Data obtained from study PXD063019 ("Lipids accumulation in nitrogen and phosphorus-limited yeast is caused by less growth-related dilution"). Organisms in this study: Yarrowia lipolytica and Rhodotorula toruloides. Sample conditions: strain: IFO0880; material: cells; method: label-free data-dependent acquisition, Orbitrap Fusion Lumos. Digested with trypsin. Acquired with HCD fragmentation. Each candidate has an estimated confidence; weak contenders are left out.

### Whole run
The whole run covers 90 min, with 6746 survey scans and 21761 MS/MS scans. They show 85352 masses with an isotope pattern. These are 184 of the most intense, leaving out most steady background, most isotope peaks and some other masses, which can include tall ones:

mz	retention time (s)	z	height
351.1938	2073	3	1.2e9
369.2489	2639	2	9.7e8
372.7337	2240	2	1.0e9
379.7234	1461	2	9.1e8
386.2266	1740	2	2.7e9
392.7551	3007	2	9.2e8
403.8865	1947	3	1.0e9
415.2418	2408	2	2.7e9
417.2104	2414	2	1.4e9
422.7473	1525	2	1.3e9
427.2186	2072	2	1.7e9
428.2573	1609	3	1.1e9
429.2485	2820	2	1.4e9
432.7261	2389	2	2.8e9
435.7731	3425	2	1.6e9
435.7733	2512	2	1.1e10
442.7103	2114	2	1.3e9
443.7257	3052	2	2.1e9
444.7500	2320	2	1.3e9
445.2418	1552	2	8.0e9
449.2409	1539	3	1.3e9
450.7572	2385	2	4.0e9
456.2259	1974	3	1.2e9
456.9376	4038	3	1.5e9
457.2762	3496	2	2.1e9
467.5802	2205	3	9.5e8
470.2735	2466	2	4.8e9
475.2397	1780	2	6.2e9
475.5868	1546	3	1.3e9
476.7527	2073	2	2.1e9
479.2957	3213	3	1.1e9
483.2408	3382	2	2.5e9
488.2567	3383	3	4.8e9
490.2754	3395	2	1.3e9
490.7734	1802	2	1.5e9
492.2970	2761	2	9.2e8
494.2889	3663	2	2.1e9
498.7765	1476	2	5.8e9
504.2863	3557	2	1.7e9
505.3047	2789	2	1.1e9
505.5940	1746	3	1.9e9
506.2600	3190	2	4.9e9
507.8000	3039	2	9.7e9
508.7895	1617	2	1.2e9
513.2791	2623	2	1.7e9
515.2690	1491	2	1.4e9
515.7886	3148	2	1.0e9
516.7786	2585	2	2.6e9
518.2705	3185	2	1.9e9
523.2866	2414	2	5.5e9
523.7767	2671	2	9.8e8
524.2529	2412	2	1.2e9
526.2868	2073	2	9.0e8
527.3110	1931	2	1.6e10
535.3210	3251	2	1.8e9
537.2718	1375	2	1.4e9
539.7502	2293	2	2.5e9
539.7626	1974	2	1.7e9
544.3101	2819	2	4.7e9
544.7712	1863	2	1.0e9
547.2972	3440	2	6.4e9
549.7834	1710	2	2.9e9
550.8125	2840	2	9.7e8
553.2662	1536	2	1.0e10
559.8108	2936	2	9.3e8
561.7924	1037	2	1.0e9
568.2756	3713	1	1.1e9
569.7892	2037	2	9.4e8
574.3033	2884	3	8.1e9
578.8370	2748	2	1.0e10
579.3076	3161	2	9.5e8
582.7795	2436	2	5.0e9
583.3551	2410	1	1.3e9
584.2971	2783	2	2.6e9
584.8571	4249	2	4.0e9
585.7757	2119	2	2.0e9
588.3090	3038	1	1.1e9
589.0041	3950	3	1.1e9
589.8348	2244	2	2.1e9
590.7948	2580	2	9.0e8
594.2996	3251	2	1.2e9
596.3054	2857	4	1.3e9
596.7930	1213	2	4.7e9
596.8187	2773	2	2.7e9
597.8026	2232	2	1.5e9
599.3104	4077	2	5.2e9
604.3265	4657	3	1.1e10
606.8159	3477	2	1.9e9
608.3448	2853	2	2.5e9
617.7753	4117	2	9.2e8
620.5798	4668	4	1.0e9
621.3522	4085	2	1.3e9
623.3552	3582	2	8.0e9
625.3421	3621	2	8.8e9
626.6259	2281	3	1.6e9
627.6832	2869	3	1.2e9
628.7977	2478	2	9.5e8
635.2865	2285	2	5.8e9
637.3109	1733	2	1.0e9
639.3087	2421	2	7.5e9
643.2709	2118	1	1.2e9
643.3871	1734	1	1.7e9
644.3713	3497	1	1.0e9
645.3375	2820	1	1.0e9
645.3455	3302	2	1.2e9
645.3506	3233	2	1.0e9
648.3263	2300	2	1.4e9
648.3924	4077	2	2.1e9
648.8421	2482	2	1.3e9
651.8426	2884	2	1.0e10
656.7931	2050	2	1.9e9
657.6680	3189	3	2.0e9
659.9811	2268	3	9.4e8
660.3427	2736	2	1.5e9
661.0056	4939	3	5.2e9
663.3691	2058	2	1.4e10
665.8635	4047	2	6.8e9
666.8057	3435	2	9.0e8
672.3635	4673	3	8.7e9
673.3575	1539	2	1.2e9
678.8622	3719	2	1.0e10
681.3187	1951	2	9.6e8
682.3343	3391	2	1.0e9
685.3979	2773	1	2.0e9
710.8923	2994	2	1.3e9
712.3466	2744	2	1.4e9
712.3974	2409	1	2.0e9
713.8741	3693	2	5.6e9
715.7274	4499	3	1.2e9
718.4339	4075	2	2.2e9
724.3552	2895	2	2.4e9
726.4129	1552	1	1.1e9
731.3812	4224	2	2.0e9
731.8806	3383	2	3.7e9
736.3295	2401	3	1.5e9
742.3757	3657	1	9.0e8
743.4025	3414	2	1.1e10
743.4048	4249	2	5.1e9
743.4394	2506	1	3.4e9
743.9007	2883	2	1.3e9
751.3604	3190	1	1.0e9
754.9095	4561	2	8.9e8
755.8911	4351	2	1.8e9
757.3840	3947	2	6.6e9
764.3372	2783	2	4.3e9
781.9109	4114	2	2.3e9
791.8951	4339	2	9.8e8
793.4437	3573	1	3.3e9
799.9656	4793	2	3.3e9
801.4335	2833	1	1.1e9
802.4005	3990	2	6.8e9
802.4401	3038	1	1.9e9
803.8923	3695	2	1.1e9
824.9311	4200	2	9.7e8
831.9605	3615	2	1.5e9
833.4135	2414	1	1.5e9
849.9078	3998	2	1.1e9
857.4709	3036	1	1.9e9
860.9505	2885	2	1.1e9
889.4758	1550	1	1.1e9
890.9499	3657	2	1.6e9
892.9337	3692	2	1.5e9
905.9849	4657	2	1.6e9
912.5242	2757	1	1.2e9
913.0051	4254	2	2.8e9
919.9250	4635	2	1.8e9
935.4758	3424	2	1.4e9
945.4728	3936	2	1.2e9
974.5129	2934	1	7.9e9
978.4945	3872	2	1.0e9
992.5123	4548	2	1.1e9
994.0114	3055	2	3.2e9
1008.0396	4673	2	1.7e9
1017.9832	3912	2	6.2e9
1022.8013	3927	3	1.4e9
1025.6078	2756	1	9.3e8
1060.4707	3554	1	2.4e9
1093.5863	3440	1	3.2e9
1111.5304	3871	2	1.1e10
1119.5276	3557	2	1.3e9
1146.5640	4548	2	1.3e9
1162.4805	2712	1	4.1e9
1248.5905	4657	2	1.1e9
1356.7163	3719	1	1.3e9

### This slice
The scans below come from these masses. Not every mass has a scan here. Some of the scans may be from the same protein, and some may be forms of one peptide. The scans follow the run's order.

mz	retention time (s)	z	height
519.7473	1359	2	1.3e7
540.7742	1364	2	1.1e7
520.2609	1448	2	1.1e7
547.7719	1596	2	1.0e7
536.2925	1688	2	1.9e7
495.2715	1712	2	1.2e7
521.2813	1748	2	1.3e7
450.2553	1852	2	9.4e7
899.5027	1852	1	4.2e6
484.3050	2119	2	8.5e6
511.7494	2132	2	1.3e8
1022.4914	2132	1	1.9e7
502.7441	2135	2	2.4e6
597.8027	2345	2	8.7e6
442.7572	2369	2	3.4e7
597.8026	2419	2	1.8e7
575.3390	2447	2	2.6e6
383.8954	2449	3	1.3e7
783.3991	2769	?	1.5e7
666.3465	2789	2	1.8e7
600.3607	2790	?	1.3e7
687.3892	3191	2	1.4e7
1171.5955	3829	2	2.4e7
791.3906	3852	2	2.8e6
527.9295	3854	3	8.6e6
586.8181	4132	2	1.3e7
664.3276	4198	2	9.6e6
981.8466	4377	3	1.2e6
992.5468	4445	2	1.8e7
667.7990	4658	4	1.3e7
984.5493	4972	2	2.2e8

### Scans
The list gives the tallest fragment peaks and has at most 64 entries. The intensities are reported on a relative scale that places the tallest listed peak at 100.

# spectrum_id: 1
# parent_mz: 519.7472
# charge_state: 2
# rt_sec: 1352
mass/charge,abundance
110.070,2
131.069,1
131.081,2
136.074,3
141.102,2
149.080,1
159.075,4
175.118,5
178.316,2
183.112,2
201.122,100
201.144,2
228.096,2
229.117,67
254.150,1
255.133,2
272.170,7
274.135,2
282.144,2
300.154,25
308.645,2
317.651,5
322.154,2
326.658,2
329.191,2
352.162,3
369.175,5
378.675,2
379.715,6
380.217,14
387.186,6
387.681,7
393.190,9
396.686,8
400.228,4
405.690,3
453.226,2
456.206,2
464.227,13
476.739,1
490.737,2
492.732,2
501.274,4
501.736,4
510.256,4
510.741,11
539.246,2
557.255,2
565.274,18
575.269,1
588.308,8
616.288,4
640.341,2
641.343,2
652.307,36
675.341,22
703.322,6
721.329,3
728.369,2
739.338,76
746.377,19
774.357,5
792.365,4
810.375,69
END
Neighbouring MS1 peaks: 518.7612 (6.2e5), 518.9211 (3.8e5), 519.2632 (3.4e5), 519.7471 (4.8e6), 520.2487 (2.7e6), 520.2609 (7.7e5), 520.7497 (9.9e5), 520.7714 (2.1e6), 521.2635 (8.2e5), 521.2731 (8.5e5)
Interpretation: DLASSTAAM(+15.99)R 99%
Ion assignments: AS-28 internal (131.081), AS internal (159.075), y1 (175.118), a2 (201.122), b2 (229.117), y5-18^2 (274.135), b3-18 (282.144), b3 (300.154), y6-18^2 (317.651), y2 (322.154), y6^2 (326.658), y3-64 (329.191), b4-18 (369.175), b4 (387.186), y3 (393.190), y8-18^2 (396.686), y4-64 (400.228), y8^2 (405.690), y9-18^2 (453.226), b5-18 (456.206), y4 (464.227), y5-64 (501.274), precursor-18^2 (510.741), b6-18 (557.255), y5 (565.274), b6 (575.269), y6-64 (588.308), y6 (652.307), y7-64 (675.341), y7-18 (721.329), y7 (739.338), y8-64 (746.377), y8-18 (792.365), y8 (810.375)

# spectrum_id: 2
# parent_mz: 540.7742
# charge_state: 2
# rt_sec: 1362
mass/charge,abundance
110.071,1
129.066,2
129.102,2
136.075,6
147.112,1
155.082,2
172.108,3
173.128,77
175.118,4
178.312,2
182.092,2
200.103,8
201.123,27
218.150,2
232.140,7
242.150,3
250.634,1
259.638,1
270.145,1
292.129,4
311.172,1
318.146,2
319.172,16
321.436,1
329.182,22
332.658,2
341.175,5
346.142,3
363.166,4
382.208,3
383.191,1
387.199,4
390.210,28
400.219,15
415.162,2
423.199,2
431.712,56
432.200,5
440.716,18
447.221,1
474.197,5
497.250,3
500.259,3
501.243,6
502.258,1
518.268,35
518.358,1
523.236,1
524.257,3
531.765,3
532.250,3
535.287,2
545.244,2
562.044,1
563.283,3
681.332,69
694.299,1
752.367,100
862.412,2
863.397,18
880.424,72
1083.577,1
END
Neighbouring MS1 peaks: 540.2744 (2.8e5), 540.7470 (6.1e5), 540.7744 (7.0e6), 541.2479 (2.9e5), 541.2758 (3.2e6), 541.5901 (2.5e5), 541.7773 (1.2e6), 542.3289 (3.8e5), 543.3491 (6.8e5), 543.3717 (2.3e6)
Interpretation: SLQAYQASGR 99%
Ion assignments: immonium Y (136.075), QA-28 internal (172.108), a2 (173.128), y1 (175.118), QA internal (200.103), b2 (201.123), y2 (232.140), LQ internal (242.150), y5-18^2 (250.634), y5^2 (259.638), YQ internal (292.129), b3-18 (311.172), y3 (319.172), b3 (329.182), y6-17^2 (332.658), QAY internal (363.166), b4-18 (382.208), b4-17 (383.191), y4 (390.210), b4 (400.219), y8-18^2 (431.712), y8-17^2 (432.200), y8^2 (440.716), y5-18 (500.259), y5-17 (501.243), y5 (518.268), precursor-18^2 (531.765), a5 (535.287), b5 (563.283), y6 (681.332), y7 (752.367), y8-18 (862.412), y8-17 (863.397), y8 (880.424)

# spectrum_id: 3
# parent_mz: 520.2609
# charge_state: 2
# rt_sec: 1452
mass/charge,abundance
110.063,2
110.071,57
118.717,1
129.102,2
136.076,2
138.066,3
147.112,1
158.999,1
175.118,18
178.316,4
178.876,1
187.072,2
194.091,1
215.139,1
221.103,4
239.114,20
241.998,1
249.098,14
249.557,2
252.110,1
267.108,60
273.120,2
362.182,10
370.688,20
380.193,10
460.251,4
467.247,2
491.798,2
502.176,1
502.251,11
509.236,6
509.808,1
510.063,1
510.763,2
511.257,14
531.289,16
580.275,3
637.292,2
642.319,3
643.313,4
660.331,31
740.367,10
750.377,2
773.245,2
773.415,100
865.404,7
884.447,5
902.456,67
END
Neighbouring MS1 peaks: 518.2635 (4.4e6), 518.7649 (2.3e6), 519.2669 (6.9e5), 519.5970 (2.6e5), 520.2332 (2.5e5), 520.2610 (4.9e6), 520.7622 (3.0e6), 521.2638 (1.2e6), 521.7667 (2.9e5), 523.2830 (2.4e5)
Interpretation: HEIEAGLDR 99%
Ion assignments: immonium H (110.071), y1 (175.118), a2 (239.114), b2-18 (249.098), b2 (267.108), y2-17 (273.120), b3-18 (362.182), b3 (380.193), y4 (460.251), b4 (509.236), precursor-18^2 (511.257), y5 (531.289), b5 (580.275), b6 (637.292), y6-18 (642.319), y6 (660.331), b7 (750.377), y7 (773.415), b8 (865.404), y8-18 (884.447), y8 (902.456)

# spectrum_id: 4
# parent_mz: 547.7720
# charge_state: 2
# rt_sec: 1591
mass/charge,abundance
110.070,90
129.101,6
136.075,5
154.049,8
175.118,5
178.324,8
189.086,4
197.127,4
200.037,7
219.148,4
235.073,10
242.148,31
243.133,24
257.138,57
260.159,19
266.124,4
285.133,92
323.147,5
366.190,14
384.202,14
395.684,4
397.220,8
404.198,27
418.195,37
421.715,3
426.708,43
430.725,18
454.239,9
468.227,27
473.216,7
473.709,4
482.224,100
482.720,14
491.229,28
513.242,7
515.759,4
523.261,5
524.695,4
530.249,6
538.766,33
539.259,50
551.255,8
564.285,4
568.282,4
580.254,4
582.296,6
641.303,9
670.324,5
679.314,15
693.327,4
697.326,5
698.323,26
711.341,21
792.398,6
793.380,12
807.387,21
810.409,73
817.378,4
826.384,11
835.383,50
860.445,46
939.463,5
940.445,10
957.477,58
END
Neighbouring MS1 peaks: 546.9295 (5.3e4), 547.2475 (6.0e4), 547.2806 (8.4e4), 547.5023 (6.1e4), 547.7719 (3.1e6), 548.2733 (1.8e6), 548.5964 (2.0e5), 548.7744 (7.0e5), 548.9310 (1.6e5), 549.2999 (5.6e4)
Interpretation: HFVEQGHQL 99%
Ion assignments: immonium H (110.070), y2-18 (242.148), y2-17 (243.133), a2 (257.138), y2 (260.159), HQ internal (266.124), b2 (285.133), QGH internal (323.147), b3-18 (366.190), b3 (384.202), y3 (397.220), b7^2 (418.195), y4 (454.239), b8-18^2 (473.216), b8-17^2 (473.709), b8^2 (482.224), b4 (513.242), precursor-18^2 (538.766), precursor-17^2 (539.259), y5 (582.296), b5 (641.303), a6 (670.324), y6-18 (693.327), b6 (698.323), y6 (711.341), y7-18 (792.398), y7-17 (793.380), a7 (807.387), y7 (810.409), b7-18 (817.378), b7 (835.383), y8-18 (939.463), y8-17 (940.445), y8 (957.477)

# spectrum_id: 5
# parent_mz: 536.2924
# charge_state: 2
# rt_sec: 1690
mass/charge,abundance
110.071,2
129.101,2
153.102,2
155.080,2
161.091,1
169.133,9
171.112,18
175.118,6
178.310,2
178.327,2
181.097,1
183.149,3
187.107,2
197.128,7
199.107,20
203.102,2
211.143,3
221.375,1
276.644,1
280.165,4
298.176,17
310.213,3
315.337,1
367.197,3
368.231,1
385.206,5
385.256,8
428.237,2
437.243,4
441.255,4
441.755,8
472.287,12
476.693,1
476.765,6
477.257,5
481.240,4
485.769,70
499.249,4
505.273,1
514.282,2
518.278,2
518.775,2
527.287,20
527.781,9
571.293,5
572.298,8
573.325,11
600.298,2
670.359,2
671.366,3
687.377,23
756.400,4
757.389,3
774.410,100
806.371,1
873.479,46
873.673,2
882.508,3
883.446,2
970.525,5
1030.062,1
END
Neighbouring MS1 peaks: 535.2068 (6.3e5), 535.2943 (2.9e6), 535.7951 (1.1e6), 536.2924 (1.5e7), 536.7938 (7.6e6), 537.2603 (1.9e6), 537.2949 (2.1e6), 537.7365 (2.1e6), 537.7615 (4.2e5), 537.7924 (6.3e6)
Interpretation: TPVSNTSPIR 99%
Ion assignments: PV-28 internal (169.133), a2 (171.112), y1 (175.118), b2-18 (181.097), PI-28 internal (183.149), VS internal (187.107), PV internal (197.128), b2 (199.107), PI internal (211.143), b3-18 (280.165), b3 (298.176), b4-18 (367.197), y3-17 (368.231), b4 (385.206), y3 (385.256), y8-18^2 (428.237), y8^2 (437.243), y4 (472.287), y9-18^2 (476.765), y9-17^2 (477.257), b5-18 (481.240), y9^2 (485.769), b5 (499.249), precursor-18^2 (527.287), precursor-17^2 (527.781), b6 (600.298), y6-17 (670.359), y6 (687.377), y7-18 (756.400), y7-17 (757.389), y7 (774.410), y8 (873.479), y9 (970.525)

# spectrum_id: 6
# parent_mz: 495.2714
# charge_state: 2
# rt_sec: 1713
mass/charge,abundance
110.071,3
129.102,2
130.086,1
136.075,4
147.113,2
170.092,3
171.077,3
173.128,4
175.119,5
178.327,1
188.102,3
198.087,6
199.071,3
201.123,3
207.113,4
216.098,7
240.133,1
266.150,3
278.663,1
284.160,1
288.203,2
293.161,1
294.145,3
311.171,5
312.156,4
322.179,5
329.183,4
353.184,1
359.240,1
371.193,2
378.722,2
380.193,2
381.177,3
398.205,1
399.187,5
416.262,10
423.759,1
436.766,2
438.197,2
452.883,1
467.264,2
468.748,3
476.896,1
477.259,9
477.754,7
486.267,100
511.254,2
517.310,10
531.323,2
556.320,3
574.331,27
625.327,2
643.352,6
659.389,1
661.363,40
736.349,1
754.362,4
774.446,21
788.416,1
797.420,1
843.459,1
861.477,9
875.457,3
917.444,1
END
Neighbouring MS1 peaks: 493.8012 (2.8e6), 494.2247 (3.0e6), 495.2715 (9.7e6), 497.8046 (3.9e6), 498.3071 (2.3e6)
Interpretation: QSLSGTGALR 99%
Ion assignments: SL-28 internal (173.128), y1 (175.119), a2 (188.102), b2-18 (198.087), b2-17 (199.071), SL internal (201.123), b2 (216.098), y6-18^2 (278.663), y2 (288.203), b3-18 (311.171), b3-17 (312.156), y7-18^2 (322.179), b3 (329.183), y3 (359.240), y8-18^2 (378.722), b4-18 (398.205), b4-17 (399.187), y4 (416.262), precursor-18^2 (486.267), y5 (517.310), y6-18 (556.320), y6 (574.331), y7-18 (643.352), y7 (661.363), y8 (774.446), b9-18 (797.420), y9 (861.477)

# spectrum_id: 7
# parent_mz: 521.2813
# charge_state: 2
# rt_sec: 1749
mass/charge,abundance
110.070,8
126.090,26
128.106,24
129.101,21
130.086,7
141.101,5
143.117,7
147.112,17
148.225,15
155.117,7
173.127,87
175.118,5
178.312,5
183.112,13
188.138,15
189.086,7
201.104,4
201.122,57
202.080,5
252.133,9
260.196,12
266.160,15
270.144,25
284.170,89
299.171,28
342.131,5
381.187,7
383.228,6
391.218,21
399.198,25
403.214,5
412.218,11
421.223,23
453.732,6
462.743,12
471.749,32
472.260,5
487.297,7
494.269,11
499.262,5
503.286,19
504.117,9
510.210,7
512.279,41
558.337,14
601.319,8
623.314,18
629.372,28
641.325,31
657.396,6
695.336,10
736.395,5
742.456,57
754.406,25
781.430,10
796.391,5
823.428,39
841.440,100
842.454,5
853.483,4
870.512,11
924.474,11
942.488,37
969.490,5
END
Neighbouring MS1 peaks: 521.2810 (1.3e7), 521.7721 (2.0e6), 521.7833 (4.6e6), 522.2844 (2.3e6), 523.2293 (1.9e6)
Interpretation: VTSLEIN(+0.98)HK 99%
Ion assignments: immonium H (110.070), y1-18 (129.101), y1-17 (130.086), y1 (147.112), a2 (173.127), b2-18 (183.112), TS internal (189.086), b2 (201.122), y2-18 (266.160), b3-18 (270.144), y2 (284.170), y3-18 (381.187), b4-18 (383.228), y3 (399.198), y7-18^2 (412.218), y7^2 (421.223), y8-18^2 (462.743), y8^2 (471.749), y4-18 (494.269), y4 (512.279), y5-18 (623.314), y5 (641.325), y6-18 (736.395), y6 (754.406), y7-18 (823.428), y7 (841.440), y8-18 (924.474), y8 (942.488)

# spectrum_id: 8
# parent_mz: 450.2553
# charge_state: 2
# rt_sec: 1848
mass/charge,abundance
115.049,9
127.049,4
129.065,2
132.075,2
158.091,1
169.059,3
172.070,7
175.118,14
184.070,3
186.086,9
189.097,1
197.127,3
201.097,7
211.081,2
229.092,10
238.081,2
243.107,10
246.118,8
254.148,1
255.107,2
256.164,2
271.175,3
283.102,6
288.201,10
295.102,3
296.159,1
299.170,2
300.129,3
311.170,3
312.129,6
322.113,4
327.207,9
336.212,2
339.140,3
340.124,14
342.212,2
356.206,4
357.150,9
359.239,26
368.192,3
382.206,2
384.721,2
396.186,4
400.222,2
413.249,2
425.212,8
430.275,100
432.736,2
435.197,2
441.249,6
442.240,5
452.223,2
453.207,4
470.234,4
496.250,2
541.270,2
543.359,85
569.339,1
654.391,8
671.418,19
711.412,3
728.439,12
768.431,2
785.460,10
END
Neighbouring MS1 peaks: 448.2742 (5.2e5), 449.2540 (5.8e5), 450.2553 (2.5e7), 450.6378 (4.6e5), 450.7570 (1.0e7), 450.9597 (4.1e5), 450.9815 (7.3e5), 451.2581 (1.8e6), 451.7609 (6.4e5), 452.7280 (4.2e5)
Interpretation: GGGGQIAALR 99%
Ion assignments: b2 (115.049), y1-17 (158.091), b3 (172.070), y1 (175.118), GQ internal (186.086), a4 (201.097), b4-18 (211.081), b4 (229.092), GGQ internal (243.107), IAA internal (256.164), y2-17 (271.175), y2 (288.201), GQI internal (299.170), GGGQ internal (300.129), y6^2 (336.212), b5-18 (339.140), b5-17 (340.124), y3-17 (342.212), y7-17^2 (356.206), b5 (357.150), y3 (359.239), y8-17^2 (384.721), y4-17 (413.249), y4 (430.275), precursor-18^2 (441.249), a6 (442.240), b6-18 (452.223), b6-17 (453.207), b6 (470.234), b7 (541.270), y5 (543.359), y6-17 (654.391), y6 (671.418), y7-17 (711.412), y7 (728.439), y8-17 (768.431), y8 (785.460)

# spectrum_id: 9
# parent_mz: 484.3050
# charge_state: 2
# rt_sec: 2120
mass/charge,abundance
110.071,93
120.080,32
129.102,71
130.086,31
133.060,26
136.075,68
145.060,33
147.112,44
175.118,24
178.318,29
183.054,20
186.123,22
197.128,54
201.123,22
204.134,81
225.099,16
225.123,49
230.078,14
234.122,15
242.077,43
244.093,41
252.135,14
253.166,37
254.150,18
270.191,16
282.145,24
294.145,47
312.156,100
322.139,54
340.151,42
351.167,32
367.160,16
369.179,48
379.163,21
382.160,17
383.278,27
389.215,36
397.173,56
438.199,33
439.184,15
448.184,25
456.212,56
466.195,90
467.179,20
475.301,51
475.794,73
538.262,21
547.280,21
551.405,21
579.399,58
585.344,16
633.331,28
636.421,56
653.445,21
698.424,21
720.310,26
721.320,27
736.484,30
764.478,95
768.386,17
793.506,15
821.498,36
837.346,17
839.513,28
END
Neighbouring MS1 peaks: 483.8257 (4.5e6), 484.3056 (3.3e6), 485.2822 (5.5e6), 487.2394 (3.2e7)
Interpretation: IRLPVGQGK 99%
Ion assignments: y1-18 (129.102), y1-17 (130.086), y1 (147.112), y2-18 (186.123), y2 (204.134), b2-17 (253.166), PVG internal (254.150), b2 (270.191), b3 (383.278), y4 (389.215), precursor-18^2 (475.301), precursor-17^2 (475.794), a5 (551.405), b5 (579.399), y6 (585.344), b6 (636.421), y7 (698.424), a7 (736.484), b7 (764.478), a8 (793.506), b8 (821.498)

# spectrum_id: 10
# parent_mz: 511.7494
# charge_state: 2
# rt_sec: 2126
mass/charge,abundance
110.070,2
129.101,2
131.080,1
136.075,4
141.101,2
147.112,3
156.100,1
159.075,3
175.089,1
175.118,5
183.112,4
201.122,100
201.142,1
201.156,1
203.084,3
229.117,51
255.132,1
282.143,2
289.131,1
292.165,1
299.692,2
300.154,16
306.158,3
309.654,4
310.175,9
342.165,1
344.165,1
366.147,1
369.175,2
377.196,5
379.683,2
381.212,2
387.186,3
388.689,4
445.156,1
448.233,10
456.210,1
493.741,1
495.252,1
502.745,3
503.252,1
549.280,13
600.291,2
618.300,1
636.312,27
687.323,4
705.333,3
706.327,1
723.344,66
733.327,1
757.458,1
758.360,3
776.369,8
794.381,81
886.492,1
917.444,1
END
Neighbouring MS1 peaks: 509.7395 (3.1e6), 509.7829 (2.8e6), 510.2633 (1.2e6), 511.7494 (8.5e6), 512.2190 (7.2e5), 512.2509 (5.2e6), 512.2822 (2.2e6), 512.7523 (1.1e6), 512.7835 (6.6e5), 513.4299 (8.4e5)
Compared with scan 1, the neutral mass is about 16.00 Da lighter. Shared peaks include scan 1's b2, b3, b4 and y1. Shifted by that mass: that scan's y2 to 306.158, y3 to 377.196, y4 to 448.233, y5 to 549.280, y6 to 636.312.
Interpretation: DLASSTAAMR 99%
Ion assignments: AS-28 internal (131.080), AS internal (159.075), AM-28 internal (175.089), y1 (175.118), a2 (201.122), AM internal (203.084), b2 (229.117), b3-18 (282.143), y2-17 (289.131), b3 (300.154), y2 (306.158), y6-18^2 (309.654), b4-18 (369.175), y3 (377.196), b4 (387.186), y8-18^2 (388.689), y4 (448.233), b5-18 (456.210), precursor-18^2 (502.745), y5 (549.280), y6-18 (618.300), y6 (636.312), y7-18 (705.333), y7 (723.344), y8-18 (776.369), y8 (794.381)

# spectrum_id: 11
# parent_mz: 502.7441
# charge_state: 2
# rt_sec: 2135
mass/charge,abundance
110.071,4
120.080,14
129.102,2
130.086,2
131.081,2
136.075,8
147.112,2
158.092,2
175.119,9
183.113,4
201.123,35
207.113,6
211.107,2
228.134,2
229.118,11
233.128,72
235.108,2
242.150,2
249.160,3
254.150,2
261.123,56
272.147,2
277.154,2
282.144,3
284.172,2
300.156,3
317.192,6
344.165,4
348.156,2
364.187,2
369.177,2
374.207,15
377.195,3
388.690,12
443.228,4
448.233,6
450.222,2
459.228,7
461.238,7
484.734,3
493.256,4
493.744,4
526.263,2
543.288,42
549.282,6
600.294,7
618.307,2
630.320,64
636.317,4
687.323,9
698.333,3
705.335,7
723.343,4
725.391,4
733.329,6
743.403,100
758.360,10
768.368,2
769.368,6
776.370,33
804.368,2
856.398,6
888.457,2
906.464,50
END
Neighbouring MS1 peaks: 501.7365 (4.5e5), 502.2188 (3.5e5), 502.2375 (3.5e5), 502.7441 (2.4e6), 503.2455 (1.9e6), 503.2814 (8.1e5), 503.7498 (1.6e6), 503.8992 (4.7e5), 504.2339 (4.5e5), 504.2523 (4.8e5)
Compared with scan 10, this peptide measures about 18.01 Da lighter. The peaks in common include that scan's b2, b3, y1, y3, y4 and y5. Moved by the same mass: scan 10's y6 to 618.307, y7 to 705.335, y8 to 776.370.
Interpretation: DLASS(-18.01)TAAMR 60% / DLAS(-18.01)STAAMR 25%
Ion assignments, assuming the first: y1-17 (158.092), y1 (175.119), a2 (201.123), b2-18 (211.107), b2 (229.118), b3-18 (282.144), b3 (300.156), y7-18^2 (344.165), b4-18 (369.177), y3 (377.195), y8^2 (388.690), y4 (448.233), precursor-18^2 (493.744), y5 (549.282), y6-18 (600.294), y6 (618.307), y7-18 (687.323), y7 (705.335), y8-18 (758.360), y8 (776.370)

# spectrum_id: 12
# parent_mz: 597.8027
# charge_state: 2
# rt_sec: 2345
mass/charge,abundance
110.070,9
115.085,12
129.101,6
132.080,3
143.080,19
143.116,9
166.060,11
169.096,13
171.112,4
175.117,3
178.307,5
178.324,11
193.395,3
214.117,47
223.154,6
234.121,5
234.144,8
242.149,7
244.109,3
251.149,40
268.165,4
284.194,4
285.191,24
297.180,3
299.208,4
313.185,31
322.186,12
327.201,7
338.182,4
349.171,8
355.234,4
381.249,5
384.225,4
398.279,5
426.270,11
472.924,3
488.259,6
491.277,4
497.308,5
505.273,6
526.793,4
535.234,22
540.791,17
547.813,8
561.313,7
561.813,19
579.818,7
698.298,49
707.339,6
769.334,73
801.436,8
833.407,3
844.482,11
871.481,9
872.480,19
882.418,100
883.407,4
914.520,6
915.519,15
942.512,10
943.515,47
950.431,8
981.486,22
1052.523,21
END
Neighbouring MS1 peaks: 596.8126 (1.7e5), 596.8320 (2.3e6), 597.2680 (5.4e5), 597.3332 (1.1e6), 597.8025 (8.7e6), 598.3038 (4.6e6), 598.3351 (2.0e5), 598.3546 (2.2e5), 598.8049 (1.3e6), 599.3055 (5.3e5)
Interpretation: AAAVLAYGEDSK 99%
Ion assignments: a2 (115.085), y1-18 (129.101), b2 (143.080), AV-28 internal (143.116), AV internal (171.112), b3 (214.117), y2 (234.144), AAV internal (242.149), AVL internal (284.194), a4 (285.191), b4 (313.185), y3 (349.171), AAVL internal (355.234), b5 (426.270), b6 (497.308), y5 (535.234), y6 (698.298), y7 (769.334), y8 (882.418), y9 (981.486), y10 (1052.523)

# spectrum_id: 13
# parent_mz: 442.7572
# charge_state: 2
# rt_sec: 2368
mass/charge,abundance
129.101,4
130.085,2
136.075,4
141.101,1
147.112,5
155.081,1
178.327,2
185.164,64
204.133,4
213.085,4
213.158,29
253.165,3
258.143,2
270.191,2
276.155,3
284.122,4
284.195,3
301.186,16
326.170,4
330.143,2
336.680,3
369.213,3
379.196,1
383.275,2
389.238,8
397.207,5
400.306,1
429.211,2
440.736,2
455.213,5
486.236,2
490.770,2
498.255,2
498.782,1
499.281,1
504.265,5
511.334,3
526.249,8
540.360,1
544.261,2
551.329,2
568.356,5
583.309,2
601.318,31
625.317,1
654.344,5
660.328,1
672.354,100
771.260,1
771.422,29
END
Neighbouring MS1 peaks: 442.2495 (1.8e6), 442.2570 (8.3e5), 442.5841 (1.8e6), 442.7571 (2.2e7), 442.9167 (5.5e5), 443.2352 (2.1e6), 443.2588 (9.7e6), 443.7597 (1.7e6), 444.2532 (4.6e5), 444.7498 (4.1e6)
Interpretation: IVAPDLEK 99%
Ion assignments: y1-18 (129.101), y1-17 (130.085), y1 (147.112), a2 (185.164), PD internal (213.085), b2 (213.158), y2-18 (258.143), y2 (276.155), APD internal (284.122), b3 (284.195), PDL internal (326.170), y6^2 (336.680), y3 (389.238), APDL internal (397.207), PDLE internal (455.213), y4 (504.265), y5-18 (583.309), y5 (601.318), y6-18 (654.344), y6 (672.354), y7 (771.422)

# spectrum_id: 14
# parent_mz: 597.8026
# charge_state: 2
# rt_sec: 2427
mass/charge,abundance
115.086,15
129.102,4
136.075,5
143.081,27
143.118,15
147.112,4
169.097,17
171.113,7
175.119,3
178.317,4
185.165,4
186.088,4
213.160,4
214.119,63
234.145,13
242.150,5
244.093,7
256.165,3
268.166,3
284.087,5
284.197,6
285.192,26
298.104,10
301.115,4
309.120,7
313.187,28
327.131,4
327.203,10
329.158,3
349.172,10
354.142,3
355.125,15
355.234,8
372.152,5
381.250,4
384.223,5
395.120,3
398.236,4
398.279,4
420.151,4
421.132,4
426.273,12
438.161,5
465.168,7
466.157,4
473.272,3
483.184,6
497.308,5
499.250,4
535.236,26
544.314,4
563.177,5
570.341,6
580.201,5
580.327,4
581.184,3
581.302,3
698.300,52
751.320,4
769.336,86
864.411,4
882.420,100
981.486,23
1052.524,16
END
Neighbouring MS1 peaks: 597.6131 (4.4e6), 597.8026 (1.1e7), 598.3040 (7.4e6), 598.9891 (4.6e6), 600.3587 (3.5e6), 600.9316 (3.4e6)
The same precursor as scan 12. Recurring here: that scan's y2, y3, y5, y6, y7, y8, y9 and y10.
Interpretation: AAAVLAYGEDSK 99%
Ion assignments: a2 (115.086), y1-18 (129.102), immonium Y (136.075), b2 (143.081), AV-28 internal (143.118), y1 (147.112), AV internal (171.113), VL-28 internal (185.165), VL internal (213.160), b3 (214.119), y2 (234.145), AAV internal (242.150), AVL internal (284.197), a4 (285.192), b4 (313.187), y3 (349.172), AAVL internal (355.234), a5 (398.279), b5 (426.273), b6 (497.308), y5 (535.236), y6 (698.300), y7-18 (751.320), y7 (769.336), y8-18 (864.411), y8 (882.420), y9 (981.486), y10 (1052.524)

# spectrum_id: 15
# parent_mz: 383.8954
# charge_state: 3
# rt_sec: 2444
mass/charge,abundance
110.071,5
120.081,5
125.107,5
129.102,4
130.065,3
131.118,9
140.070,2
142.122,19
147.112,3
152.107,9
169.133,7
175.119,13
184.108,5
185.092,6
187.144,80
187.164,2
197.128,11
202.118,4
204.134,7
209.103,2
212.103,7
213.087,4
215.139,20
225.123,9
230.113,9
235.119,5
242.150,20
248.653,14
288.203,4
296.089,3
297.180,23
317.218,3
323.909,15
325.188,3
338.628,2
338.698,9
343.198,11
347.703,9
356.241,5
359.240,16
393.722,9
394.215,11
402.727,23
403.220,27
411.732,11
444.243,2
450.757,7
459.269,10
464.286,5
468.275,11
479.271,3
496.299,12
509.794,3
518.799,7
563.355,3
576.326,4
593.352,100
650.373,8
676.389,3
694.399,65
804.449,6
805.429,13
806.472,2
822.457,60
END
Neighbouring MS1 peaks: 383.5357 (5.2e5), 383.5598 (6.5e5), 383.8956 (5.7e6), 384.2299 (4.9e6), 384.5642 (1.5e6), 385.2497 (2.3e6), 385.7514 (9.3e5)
Interpretation: LTIQTPHAIR 99%
Ion assignments: immonium H (110.071), y1 (175.119), a2 (187.144), b2-18 (197.128), QT-28 internal (202.118), HA internal (209.103), QT-18 internal (212.103), b2 (215.139), QT internal (230.113), PH internal (235.119), IQ internal (242.150), y4^2 (248.653), y2 (288.203), y5^2 (297.180), TIQ-18 internal (325.188), y6-18^2 (338.698), TIQ internal (343.198), y6^2 (347.703), y3 (359.240), y7-18^2 (402.727), y7-17^2 (403.220), y7^2 (411.732), TIQT internal (444.243), y8-18^2 (459.269), y8^2 (468.275), y4-17 (479.271), y4 (496.299), y9-18^2 (509.794), y9^2 (518.799), y5-17 (576.326), y5 (593.352), y6-18 (676.389), y6 (694.399), y7-18 (804.449), y7-17 (805.429), y7 (822.457)

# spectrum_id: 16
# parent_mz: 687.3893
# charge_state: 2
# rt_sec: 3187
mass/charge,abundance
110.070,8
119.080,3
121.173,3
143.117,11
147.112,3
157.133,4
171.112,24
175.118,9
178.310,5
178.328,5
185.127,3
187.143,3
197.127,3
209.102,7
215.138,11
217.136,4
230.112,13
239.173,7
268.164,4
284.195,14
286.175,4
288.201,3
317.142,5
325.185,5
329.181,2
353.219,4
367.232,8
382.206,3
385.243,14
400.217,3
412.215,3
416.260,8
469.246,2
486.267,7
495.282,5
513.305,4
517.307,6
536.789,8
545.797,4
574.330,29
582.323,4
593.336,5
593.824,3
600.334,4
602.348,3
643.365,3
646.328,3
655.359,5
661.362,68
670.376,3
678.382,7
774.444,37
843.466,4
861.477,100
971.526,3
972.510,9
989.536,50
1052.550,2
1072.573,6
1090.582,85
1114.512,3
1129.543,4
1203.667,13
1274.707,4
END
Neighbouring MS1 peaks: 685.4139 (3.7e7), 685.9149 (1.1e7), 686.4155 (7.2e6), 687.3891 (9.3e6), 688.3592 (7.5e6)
Against scan 6, this peptide measures about 384.24 Da heavier. Recurring here: scan 6's y1, y2, y4, y5, y6, y7, y8 and y9. Shifted by that mass: that scan's b2 to 600.334 (b6 here).
Interpretation: VAITQSLSGTGALR 99%
Ion assignments: a2 (143.117), AI-28 internal (157.133), b2 (171.112), y1 (175.118), AI internal (185.127), IT-28 internal (187.143), IT-18 internal (197.127), IT internal (215.138), TQ internal (230.112), AIT-18 internal (268.164), b3 (284.195), AIT internal (286.175), y2 (288.201), QSL internal (329.181), b4-18 (367.232), b4 (385.243), y4 (416.260), y10-18^2 (486.267), b5 (513.305), y5 (517.307), y11-18^2 (536.789), y11^2 (545.797), y6 (574.330), b6-18 (582.323), y12-18^2 (593.336), y12-17^2 (593.824), b6 (600.334), y7 (661.362), precursor-18^2 (678.382), y8 (774.444), y9-18 (843.466), y9 (861.477), y10-18 (971.526), y10-17 (972.510), y10 (989.536), y11-18 (1072.573), y11 (1090.582), y12 (1203.667), y13 (1274.707)

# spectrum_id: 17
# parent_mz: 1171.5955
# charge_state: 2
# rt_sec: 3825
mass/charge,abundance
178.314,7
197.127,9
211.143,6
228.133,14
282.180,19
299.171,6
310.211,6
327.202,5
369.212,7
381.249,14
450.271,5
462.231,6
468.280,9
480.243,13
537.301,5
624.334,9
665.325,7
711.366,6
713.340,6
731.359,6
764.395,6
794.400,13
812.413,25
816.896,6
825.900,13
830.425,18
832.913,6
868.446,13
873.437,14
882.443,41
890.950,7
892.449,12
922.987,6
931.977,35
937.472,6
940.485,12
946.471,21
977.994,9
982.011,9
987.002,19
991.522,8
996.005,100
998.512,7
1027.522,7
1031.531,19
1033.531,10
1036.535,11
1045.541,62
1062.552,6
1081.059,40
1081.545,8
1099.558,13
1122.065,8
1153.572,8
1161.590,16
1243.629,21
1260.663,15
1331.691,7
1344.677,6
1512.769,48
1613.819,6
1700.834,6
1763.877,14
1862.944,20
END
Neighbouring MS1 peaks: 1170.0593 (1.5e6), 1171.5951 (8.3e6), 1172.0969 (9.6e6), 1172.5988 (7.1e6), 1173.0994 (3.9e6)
Interpretation: VPLASSSSTPATPSHETLVQVAY 99%
Ion assignments: b2 (197.127), PL internal (211.143), VQ internal (228.133), PLA internal (282.180), QVA internal (299.171), b3 (310.211), VQV internal (327.202), PLAS internal (369.212), b4 (381.249), b5-18 (450.271), y4-18 (462.231), b5 (468.280), y4 (480.243), b6-18 (537.301), b7-18 (624.334), PSHETL internal (665.325), b8-18 (711.366), b9-18 (812.413), b17-18^2 (816.896), b17^2 (825.900), b9 (830.425), b18-18^2 (873.437), b18^2 (882.443), b19^2 (931.977), b20-18^2 (987.002), b20^2 (996.005), b11 (998.512), b21-18^2 (1036.535), b21^2 (1045.541), b22^2 (1081.059), b12-18 (1081.545), b12 (1099.558), y22^2 (1122.065), y11 (1243.629), y12 (1344.677), y14 (1512.769), y15 (1613.819), y16 (1700.834), b18 (1763.877), b19 (1862.944)

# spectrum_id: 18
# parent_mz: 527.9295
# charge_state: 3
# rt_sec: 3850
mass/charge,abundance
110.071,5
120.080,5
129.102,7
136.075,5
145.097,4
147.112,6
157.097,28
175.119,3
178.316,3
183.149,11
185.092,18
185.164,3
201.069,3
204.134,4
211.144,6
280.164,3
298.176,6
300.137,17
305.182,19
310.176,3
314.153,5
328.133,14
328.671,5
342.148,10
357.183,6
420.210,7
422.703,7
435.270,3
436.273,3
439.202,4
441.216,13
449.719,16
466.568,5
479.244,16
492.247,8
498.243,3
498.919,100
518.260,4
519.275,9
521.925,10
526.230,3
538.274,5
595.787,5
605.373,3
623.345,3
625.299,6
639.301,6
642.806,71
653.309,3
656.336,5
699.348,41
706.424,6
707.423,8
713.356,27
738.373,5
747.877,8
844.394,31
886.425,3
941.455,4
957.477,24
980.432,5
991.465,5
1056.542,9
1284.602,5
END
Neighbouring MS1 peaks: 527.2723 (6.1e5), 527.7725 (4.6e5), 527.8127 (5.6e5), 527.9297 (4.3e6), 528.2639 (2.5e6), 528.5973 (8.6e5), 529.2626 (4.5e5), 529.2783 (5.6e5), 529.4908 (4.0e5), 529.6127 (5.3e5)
Interpretation: SPIC(+125.05)VIMGHVDTGK 99%
Ion assignments: immonium H (110.071), y1-18 (129.102), y1 (147.112), a2 (157.097), PI-28 internal (183.149), b2 (185.092), y2 (204.134), PI internal (211.144), b3-18 (280.164), b3 (298.176), C(+125.05)V-28 internal (300.137), y3 (305.182), IC(+125.05)-28 internal (314.153), C(+125.05)V internal (328.133), y6^2 (328.671), IC(+125.05) internal (342.148), y7^2 (357.183), y4 (420.210), y8^2 (422.703), PIC(+125.05) internal (439.202), IC(+125.05)V internal (441.216), y12^3 (466.568), y9^2 (479.244), y13^3 (498.919), y5 (519.275), precursor-18^3 (521.925), b4 (526.230), b5 (625.299), b11^2 (639.301), y11^2 (642.806), y6 (656.336), y12^2 (699.348), y7 (713.356), b6 (738.373), y13^2 (747.877), y8 (844.394), y9 (957.477), y10 (1056.542), y11 (1284.602)

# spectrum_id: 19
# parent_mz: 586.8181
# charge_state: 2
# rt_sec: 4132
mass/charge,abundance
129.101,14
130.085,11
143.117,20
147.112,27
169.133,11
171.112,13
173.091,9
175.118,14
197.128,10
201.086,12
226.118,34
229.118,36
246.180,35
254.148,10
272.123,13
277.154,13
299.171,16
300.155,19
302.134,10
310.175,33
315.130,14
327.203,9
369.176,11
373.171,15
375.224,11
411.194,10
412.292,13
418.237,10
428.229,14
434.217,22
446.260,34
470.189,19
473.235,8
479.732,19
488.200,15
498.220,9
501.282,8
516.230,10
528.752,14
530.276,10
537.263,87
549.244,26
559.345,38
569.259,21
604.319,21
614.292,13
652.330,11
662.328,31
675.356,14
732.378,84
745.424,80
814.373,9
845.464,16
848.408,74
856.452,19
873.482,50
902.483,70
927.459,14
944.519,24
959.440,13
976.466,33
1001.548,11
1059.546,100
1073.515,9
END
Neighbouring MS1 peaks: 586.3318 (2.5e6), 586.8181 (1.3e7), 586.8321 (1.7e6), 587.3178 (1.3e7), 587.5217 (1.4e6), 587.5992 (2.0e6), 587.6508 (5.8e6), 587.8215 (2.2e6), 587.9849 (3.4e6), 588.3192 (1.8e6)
Interpretation: LN(+0.98)AQWLAEVK 99%
Ion assignments: y1-18 (129.101), y1-17 (130.085), y1 (147.112), b2 (229.118), y2 (246.180), b3 (300.155), N(+0.98)AQ internal (315.130), y3 (375.224), QWL internal (428.229), y4 (446.260), y9^2 (530.276), y5 (559.345), b5 (614.292), y6 (745.424), y7-17 (856.452), y7 (873.482), b8 (927.459), y8 (944.519), y9 (1059.546)

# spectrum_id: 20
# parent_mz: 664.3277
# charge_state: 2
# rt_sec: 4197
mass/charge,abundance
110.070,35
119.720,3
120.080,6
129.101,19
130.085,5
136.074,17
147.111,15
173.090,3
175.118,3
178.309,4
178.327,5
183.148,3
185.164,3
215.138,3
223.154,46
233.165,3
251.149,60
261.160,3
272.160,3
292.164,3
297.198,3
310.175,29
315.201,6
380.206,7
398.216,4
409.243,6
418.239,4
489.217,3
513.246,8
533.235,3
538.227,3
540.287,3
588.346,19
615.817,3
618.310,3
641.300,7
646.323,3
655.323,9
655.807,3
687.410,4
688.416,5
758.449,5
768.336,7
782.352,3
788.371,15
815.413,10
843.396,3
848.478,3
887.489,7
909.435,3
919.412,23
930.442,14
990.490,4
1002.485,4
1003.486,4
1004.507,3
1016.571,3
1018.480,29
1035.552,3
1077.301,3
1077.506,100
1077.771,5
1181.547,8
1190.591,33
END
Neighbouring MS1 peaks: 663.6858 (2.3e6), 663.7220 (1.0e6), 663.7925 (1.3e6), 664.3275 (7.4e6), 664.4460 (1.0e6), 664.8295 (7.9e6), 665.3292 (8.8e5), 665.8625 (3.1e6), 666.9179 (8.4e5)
Interpretation: HLFDQFMVYK 99%
Ion assignments: immonium H (110.070), immonium F (120.080), y1-18 (129.101), y1-17 (130.085), immonium Y (136.074), y1 (147.111), a2 (223.154), LF-28 internal (233.165), b2 (251.149), LF internal (261.160), y2-18 (292.164), y2 (310.175), b3-18 (380.206), b3 (398.216), y3 (409.243), b4 (513.246), FDQF internal (538.227), y4 (540.287), b5 (641.300), precursor-18^2 (655.323), precursor-17^2 (655.807), b6 (788.371), y6 (815.413), b7 (919.412), y7 (930.442), a8 (990.490), b8 (1018.480), y8 (1077.506), b9 (1181.547), y9 (1190.591)

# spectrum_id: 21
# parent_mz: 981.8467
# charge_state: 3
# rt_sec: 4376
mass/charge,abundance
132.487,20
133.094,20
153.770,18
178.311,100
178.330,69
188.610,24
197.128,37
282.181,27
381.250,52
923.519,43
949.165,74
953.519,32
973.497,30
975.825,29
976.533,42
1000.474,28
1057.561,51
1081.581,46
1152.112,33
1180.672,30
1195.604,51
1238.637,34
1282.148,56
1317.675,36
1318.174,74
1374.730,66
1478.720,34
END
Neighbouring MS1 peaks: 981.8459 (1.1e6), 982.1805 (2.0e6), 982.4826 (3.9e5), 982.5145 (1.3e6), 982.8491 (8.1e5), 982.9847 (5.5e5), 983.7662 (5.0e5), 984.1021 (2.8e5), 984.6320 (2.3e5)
Against scan 17, the neutral mass is about 601.34 Da heavier. Shared peaks include that scan's b2 and b4. Shifted by that mass: that scan's y4 to 1081.581 (y10 here).
Interpretation: VPLASSSSTPATPSHETLVQVAYTSLATK 90%
Ion assignments: b2 (197.128), PLA internal (282.181), b4 (381.250), y9 (953.519), y18^2 (973.497), y20^2 (1057.561), y10 (1081.581), y11 (1180.672), y24^2 (1238.637), y25^2 (1282.148), y26^2 (1317.675), y26^2 13C (1318.174)

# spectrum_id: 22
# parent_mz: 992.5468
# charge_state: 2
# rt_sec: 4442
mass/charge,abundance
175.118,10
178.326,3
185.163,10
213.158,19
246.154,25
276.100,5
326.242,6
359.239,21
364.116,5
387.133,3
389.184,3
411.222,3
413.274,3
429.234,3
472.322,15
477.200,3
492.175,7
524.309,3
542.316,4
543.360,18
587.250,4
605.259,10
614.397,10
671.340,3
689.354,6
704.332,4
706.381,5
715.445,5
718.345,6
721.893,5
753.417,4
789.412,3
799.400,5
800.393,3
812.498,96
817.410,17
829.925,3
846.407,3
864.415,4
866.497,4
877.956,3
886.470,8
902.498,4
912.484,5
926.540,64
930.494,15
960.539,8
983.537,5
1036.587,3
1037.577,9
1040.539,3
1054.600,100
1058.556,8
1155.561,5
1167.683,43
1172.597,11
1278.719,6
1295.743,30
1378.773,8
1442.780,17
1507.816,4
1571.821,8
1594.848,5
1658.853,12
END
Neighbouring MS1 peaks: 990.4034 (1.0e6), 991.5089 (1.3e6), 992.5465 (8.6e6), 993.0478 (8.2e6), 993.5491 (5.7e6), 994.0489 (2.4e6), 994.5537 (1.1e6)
Interpretation: VLLSEM(+15.99)QIQNPTAALIAR 99%
Ion assignments: y1 (175.118), a2 (185.163), b2 (213.158), y2 (246.154), M(+15.99)Q internal (276.100), b3 (326.242), y3 (359.239), SEM(+15.99) internal (364.116), M(+15.99)QI internal (389.184), b4 (413.274), y4 (472.322), LSEM(+15.99) internal (477.200), SEM(+15.99)Q internal (492.175), b5-18 (524.309), b5 (542.316), y5 (543.360), y6 (614.397), b6-18 (671.340), b6 (689.354), y7 (715.445), y13^2 (721.893), b7-64 (753.417), a7 (789.412), b7-18 (799.400), b7-17 (800.393), y8 (812.498), b7 (817.410), y15^2 (829.925), b8-64 (866.497), y16-17^2 (877.956), y16^2 (886.470), a8 (902.498), b8-18 (912.484), y9 (926.540), b8 (930.494), precursor-18^2 (983.537), y10-18 (1036.587), y10-17 (1037.577), b9-18 (1040.539), y10 (1054.600), b9 (1058.556), b10-17 (1155.561), y11 (1167.683), b10 (1172.597), y12-17 (1278.719), y12 (1295.743), y13-64 (1378.773), y13 (1442.780), y14-64 (1507.816), y14 (1571.821), y15-64 (1594.848), y15 (1658.853)

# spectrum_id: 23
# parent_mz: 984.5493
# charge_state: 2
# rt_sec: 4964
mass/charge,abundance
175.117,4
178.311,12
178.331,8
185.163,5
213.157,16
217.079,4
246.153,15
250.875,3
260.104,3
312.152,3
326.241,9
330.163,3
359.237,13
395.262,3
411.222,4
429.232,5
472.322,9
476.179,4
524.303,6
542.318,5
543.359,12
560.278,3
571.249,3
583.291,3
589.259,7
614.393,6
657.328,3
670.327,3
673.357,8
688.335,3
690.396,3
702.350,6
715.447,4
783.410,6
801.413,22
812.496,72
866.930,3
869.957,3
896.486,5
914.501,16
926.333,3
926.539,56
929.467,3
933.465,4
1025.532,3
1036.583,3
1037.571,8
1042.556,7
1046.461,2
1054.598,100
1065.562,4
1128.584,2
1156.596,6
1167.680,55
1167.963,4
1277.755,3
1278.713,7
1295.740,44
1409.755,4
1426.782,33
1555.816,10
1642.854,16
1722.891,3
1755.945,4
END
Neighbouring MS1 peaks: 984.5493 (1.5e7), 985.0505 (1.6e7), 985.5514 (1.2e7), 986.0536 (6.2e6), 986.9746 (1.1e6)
Against scan 22, the neutral mass is about 15.99 Da lighter. Recurring here: scan 22's y5, y6, y7, y8, y9, y10, y11 and y12. Moved by the same mass: that scan's b6 to 673.357, b7 to 801.413, b8 to 914.501, b9 to 1042.556, b10 to 1156.596.
Interpretation: VLLSEMQIQNPTAALIAR 99%
Ion assignments: y1 (175.117), a2 (185.163), b2 (213.157), SE internal (217.079), y2 (246.153), MQ internal (260.104), LSE-18 internal (312.152), b3 (326.241), LSE internal (330.163), y3 (359.237), b4-18 (395.262), y4 (472.322), SEMQ internal (476.179), b5-18 (524.303), b5 (542.318), y5 (543.359), y6 (614.393), b6 (673.357), y7 (715.447), b7-18 (783.410), b7 (801.413), y8 (812.496), y16-17^2 (869.957), b8-18 (896.486), b8 (914.501), y9 (926.539), b9-17 (1025.532), y10-18 (1036.583), y10-17 (1037.571), b9 (1042.556), y10 (1054.598), b10 (1156.596), y11 (1167.680), y12-17 (1278.713), y12 (1295.740), y13-17 (1409.755), y13 (1426.782), y14 (1555.816), y15 (1642.854), y16 (1755.945)

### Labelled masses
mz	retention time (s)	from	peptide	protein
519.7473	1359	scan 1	DLASSTAAM(+15.99)R	Pentatricopeptide repeat protein (A0A511KDH9)
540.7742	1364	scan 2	SLQAYQASGR	Trafficking protein particle complex subunit 10, TRAPPC10-domain containing protein (A0A2T0A1C4)
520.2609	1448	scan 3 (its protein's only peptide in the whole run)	HEIEAGLDR	BY PROTMAP: gi|472584952|gb|EMS22527.1| aspartyl-tRNA synthetase [Rhodosporidium toruloides NP11] gi|647400912|emb|CDR46767.1| RHTO0S13e01376g1_1 [Rhodosporidium toruloides] (A0A0K3CV95) (rests on one peptide)
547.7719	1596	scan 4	HFVEQGHQL	Aspartate aminotransferase (A0A511KD06)
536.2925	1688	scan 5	TPVSNTSPIR	Trafficking protein particle complex subunit 10, TRAPPC10-domain containing protein (A0A2T0A1C4)
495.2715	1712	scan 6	QSLSGTGALR	Aspartate aminotransferase (A0A511KD06)
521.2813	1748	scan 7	VTSLEIN(+0.98)HK	Eukaryotic translation initiation factor 5B (A0A0K3CIQ8)
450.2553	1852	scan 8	GGGGQIAALR	Eukaryotic translation initiation factor 5B (A0A0K3CIQ8)
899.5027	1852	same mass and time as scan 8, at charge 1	GGGGQIAALR	Eukaryotic translation initiation factor 5B (A0A0K3CIQ8)
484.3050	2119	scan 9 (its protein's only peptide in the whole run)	IRLPVGQGK	Zinc finger, C2H5-type domain containing protein (A0A511KKL7) (rests on one peptide)
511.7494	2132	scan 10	DLASSTAAMR	Pentatricopeptide repeat protein (A0A511KDH9)
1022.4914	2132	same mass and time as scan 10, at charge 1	DLASSTAAMR	Pentatricopeptide repeat protein (A0A511KDH9)
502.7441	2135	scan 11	DLASS(-18.01)TAAMR (site uncertain)	Pentatricopeptide repeat protein (A0A511KDH9)
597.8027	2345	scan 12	AAAVLAYGEDSK	Aspartate aminotransferase (A0A511KD06)
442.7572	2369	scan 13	IVAPDLEK	Eukaryotic translation initiation factor 5B (A0A0K3CIQ8)
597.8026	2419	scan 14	AAAVLAYGEDSK	Aspartate aminotransferase (A0A511KD06)
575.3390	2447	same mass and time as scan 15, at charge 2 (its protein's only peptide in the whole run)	LTIQTPHAIR	ferric-chelate reductase (NADPH) (A0A061ASR9) (rests on one peptide)
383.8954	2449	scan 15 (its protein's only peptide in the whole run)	LTIQTPHAIR	ferric-chelate reductase (NADPH) (A0A061ASR9) (rests on one peptide)
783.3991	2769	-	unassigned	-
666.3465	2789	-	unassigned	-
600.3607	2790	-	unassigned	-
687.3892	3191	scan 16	VAITQSLSGTGALR	Aspartate aminotransferase (A0A511KD06)
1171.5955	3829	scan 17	VPLASSSSTPATPSHETLVQVAY	T-complex protein 1 subunit zeta (A0A2T0A1R3)
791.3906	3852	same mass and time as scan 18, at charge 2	SPIC(+125.05)VIMGHVDTGK	Eukaryotic translation initiation factor 5B (A0A0K3CIQ8)
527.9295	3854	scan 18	SPIC(+125.05)VIMGHVDTGK	Eukaryotic translation initiation factor 5B (A0A0K3CIQ8)
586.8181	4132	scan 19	LN(+0.98)AQWLAEVK	Aspartate aminotransferase (A0A511KD06)
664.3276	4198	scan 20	HLFDQFMVYK	Eukaryotic translation initiation factor 5B (A0A0K3CIQ8)
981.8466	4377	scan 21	VPLASSSSTPATPSHETLVQVAYTSLATK	T-complex protein 1 subunit zeta (A0A2T0A1R3)
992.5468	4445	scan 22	VLLSEM(+15.99)QIQNPTAALIAR	T-complex protein 1 subunit zeta (A0A2T0A1R3)
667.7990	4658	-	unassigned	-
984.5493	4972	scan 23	VLLSEMQIQNPTAALIAR	T-complex protein 1 subunit zeta (A0A2T0A1R3)

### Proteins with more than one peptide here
- Scans 2 and 5: 2 peptides of Trafficking protein particle complex subunit 10, TRAPPC10-domain containing protein (AAT19DRAFT_9906, A0A2T0A1C4). These scans cover residues 454-463 and 1076-1085 of its 1181 residues.
- Scans 4, 6, 12, 14, 16 and 19: 5 peptides of Aspartate aminotransferase (Rt10032_c05g2275, A0A511KD06). These scans cover residues 100-111, 118-131, 255-263 and 328-337 of its 425 residues.
- Scans 7, 8, 13, 18 and 20: 5 peptides of Eukaryotic translation initiation factor 5B (FGENESH: predicted gene_5.522, A0A0K3CIQ8). These scans cover residues 334-343, 628-641, 930-937, 1063-1072 and 1142-1150 of its 1227 residues.
- Scans 17, 21, 22 and 23: 3 peptides of T-complex protein 1 subunit zeta (AAT19DRAFT_10046, A0A2T0A1R3). These scans cover residues 63-80 and 140-168 of its 568 residues.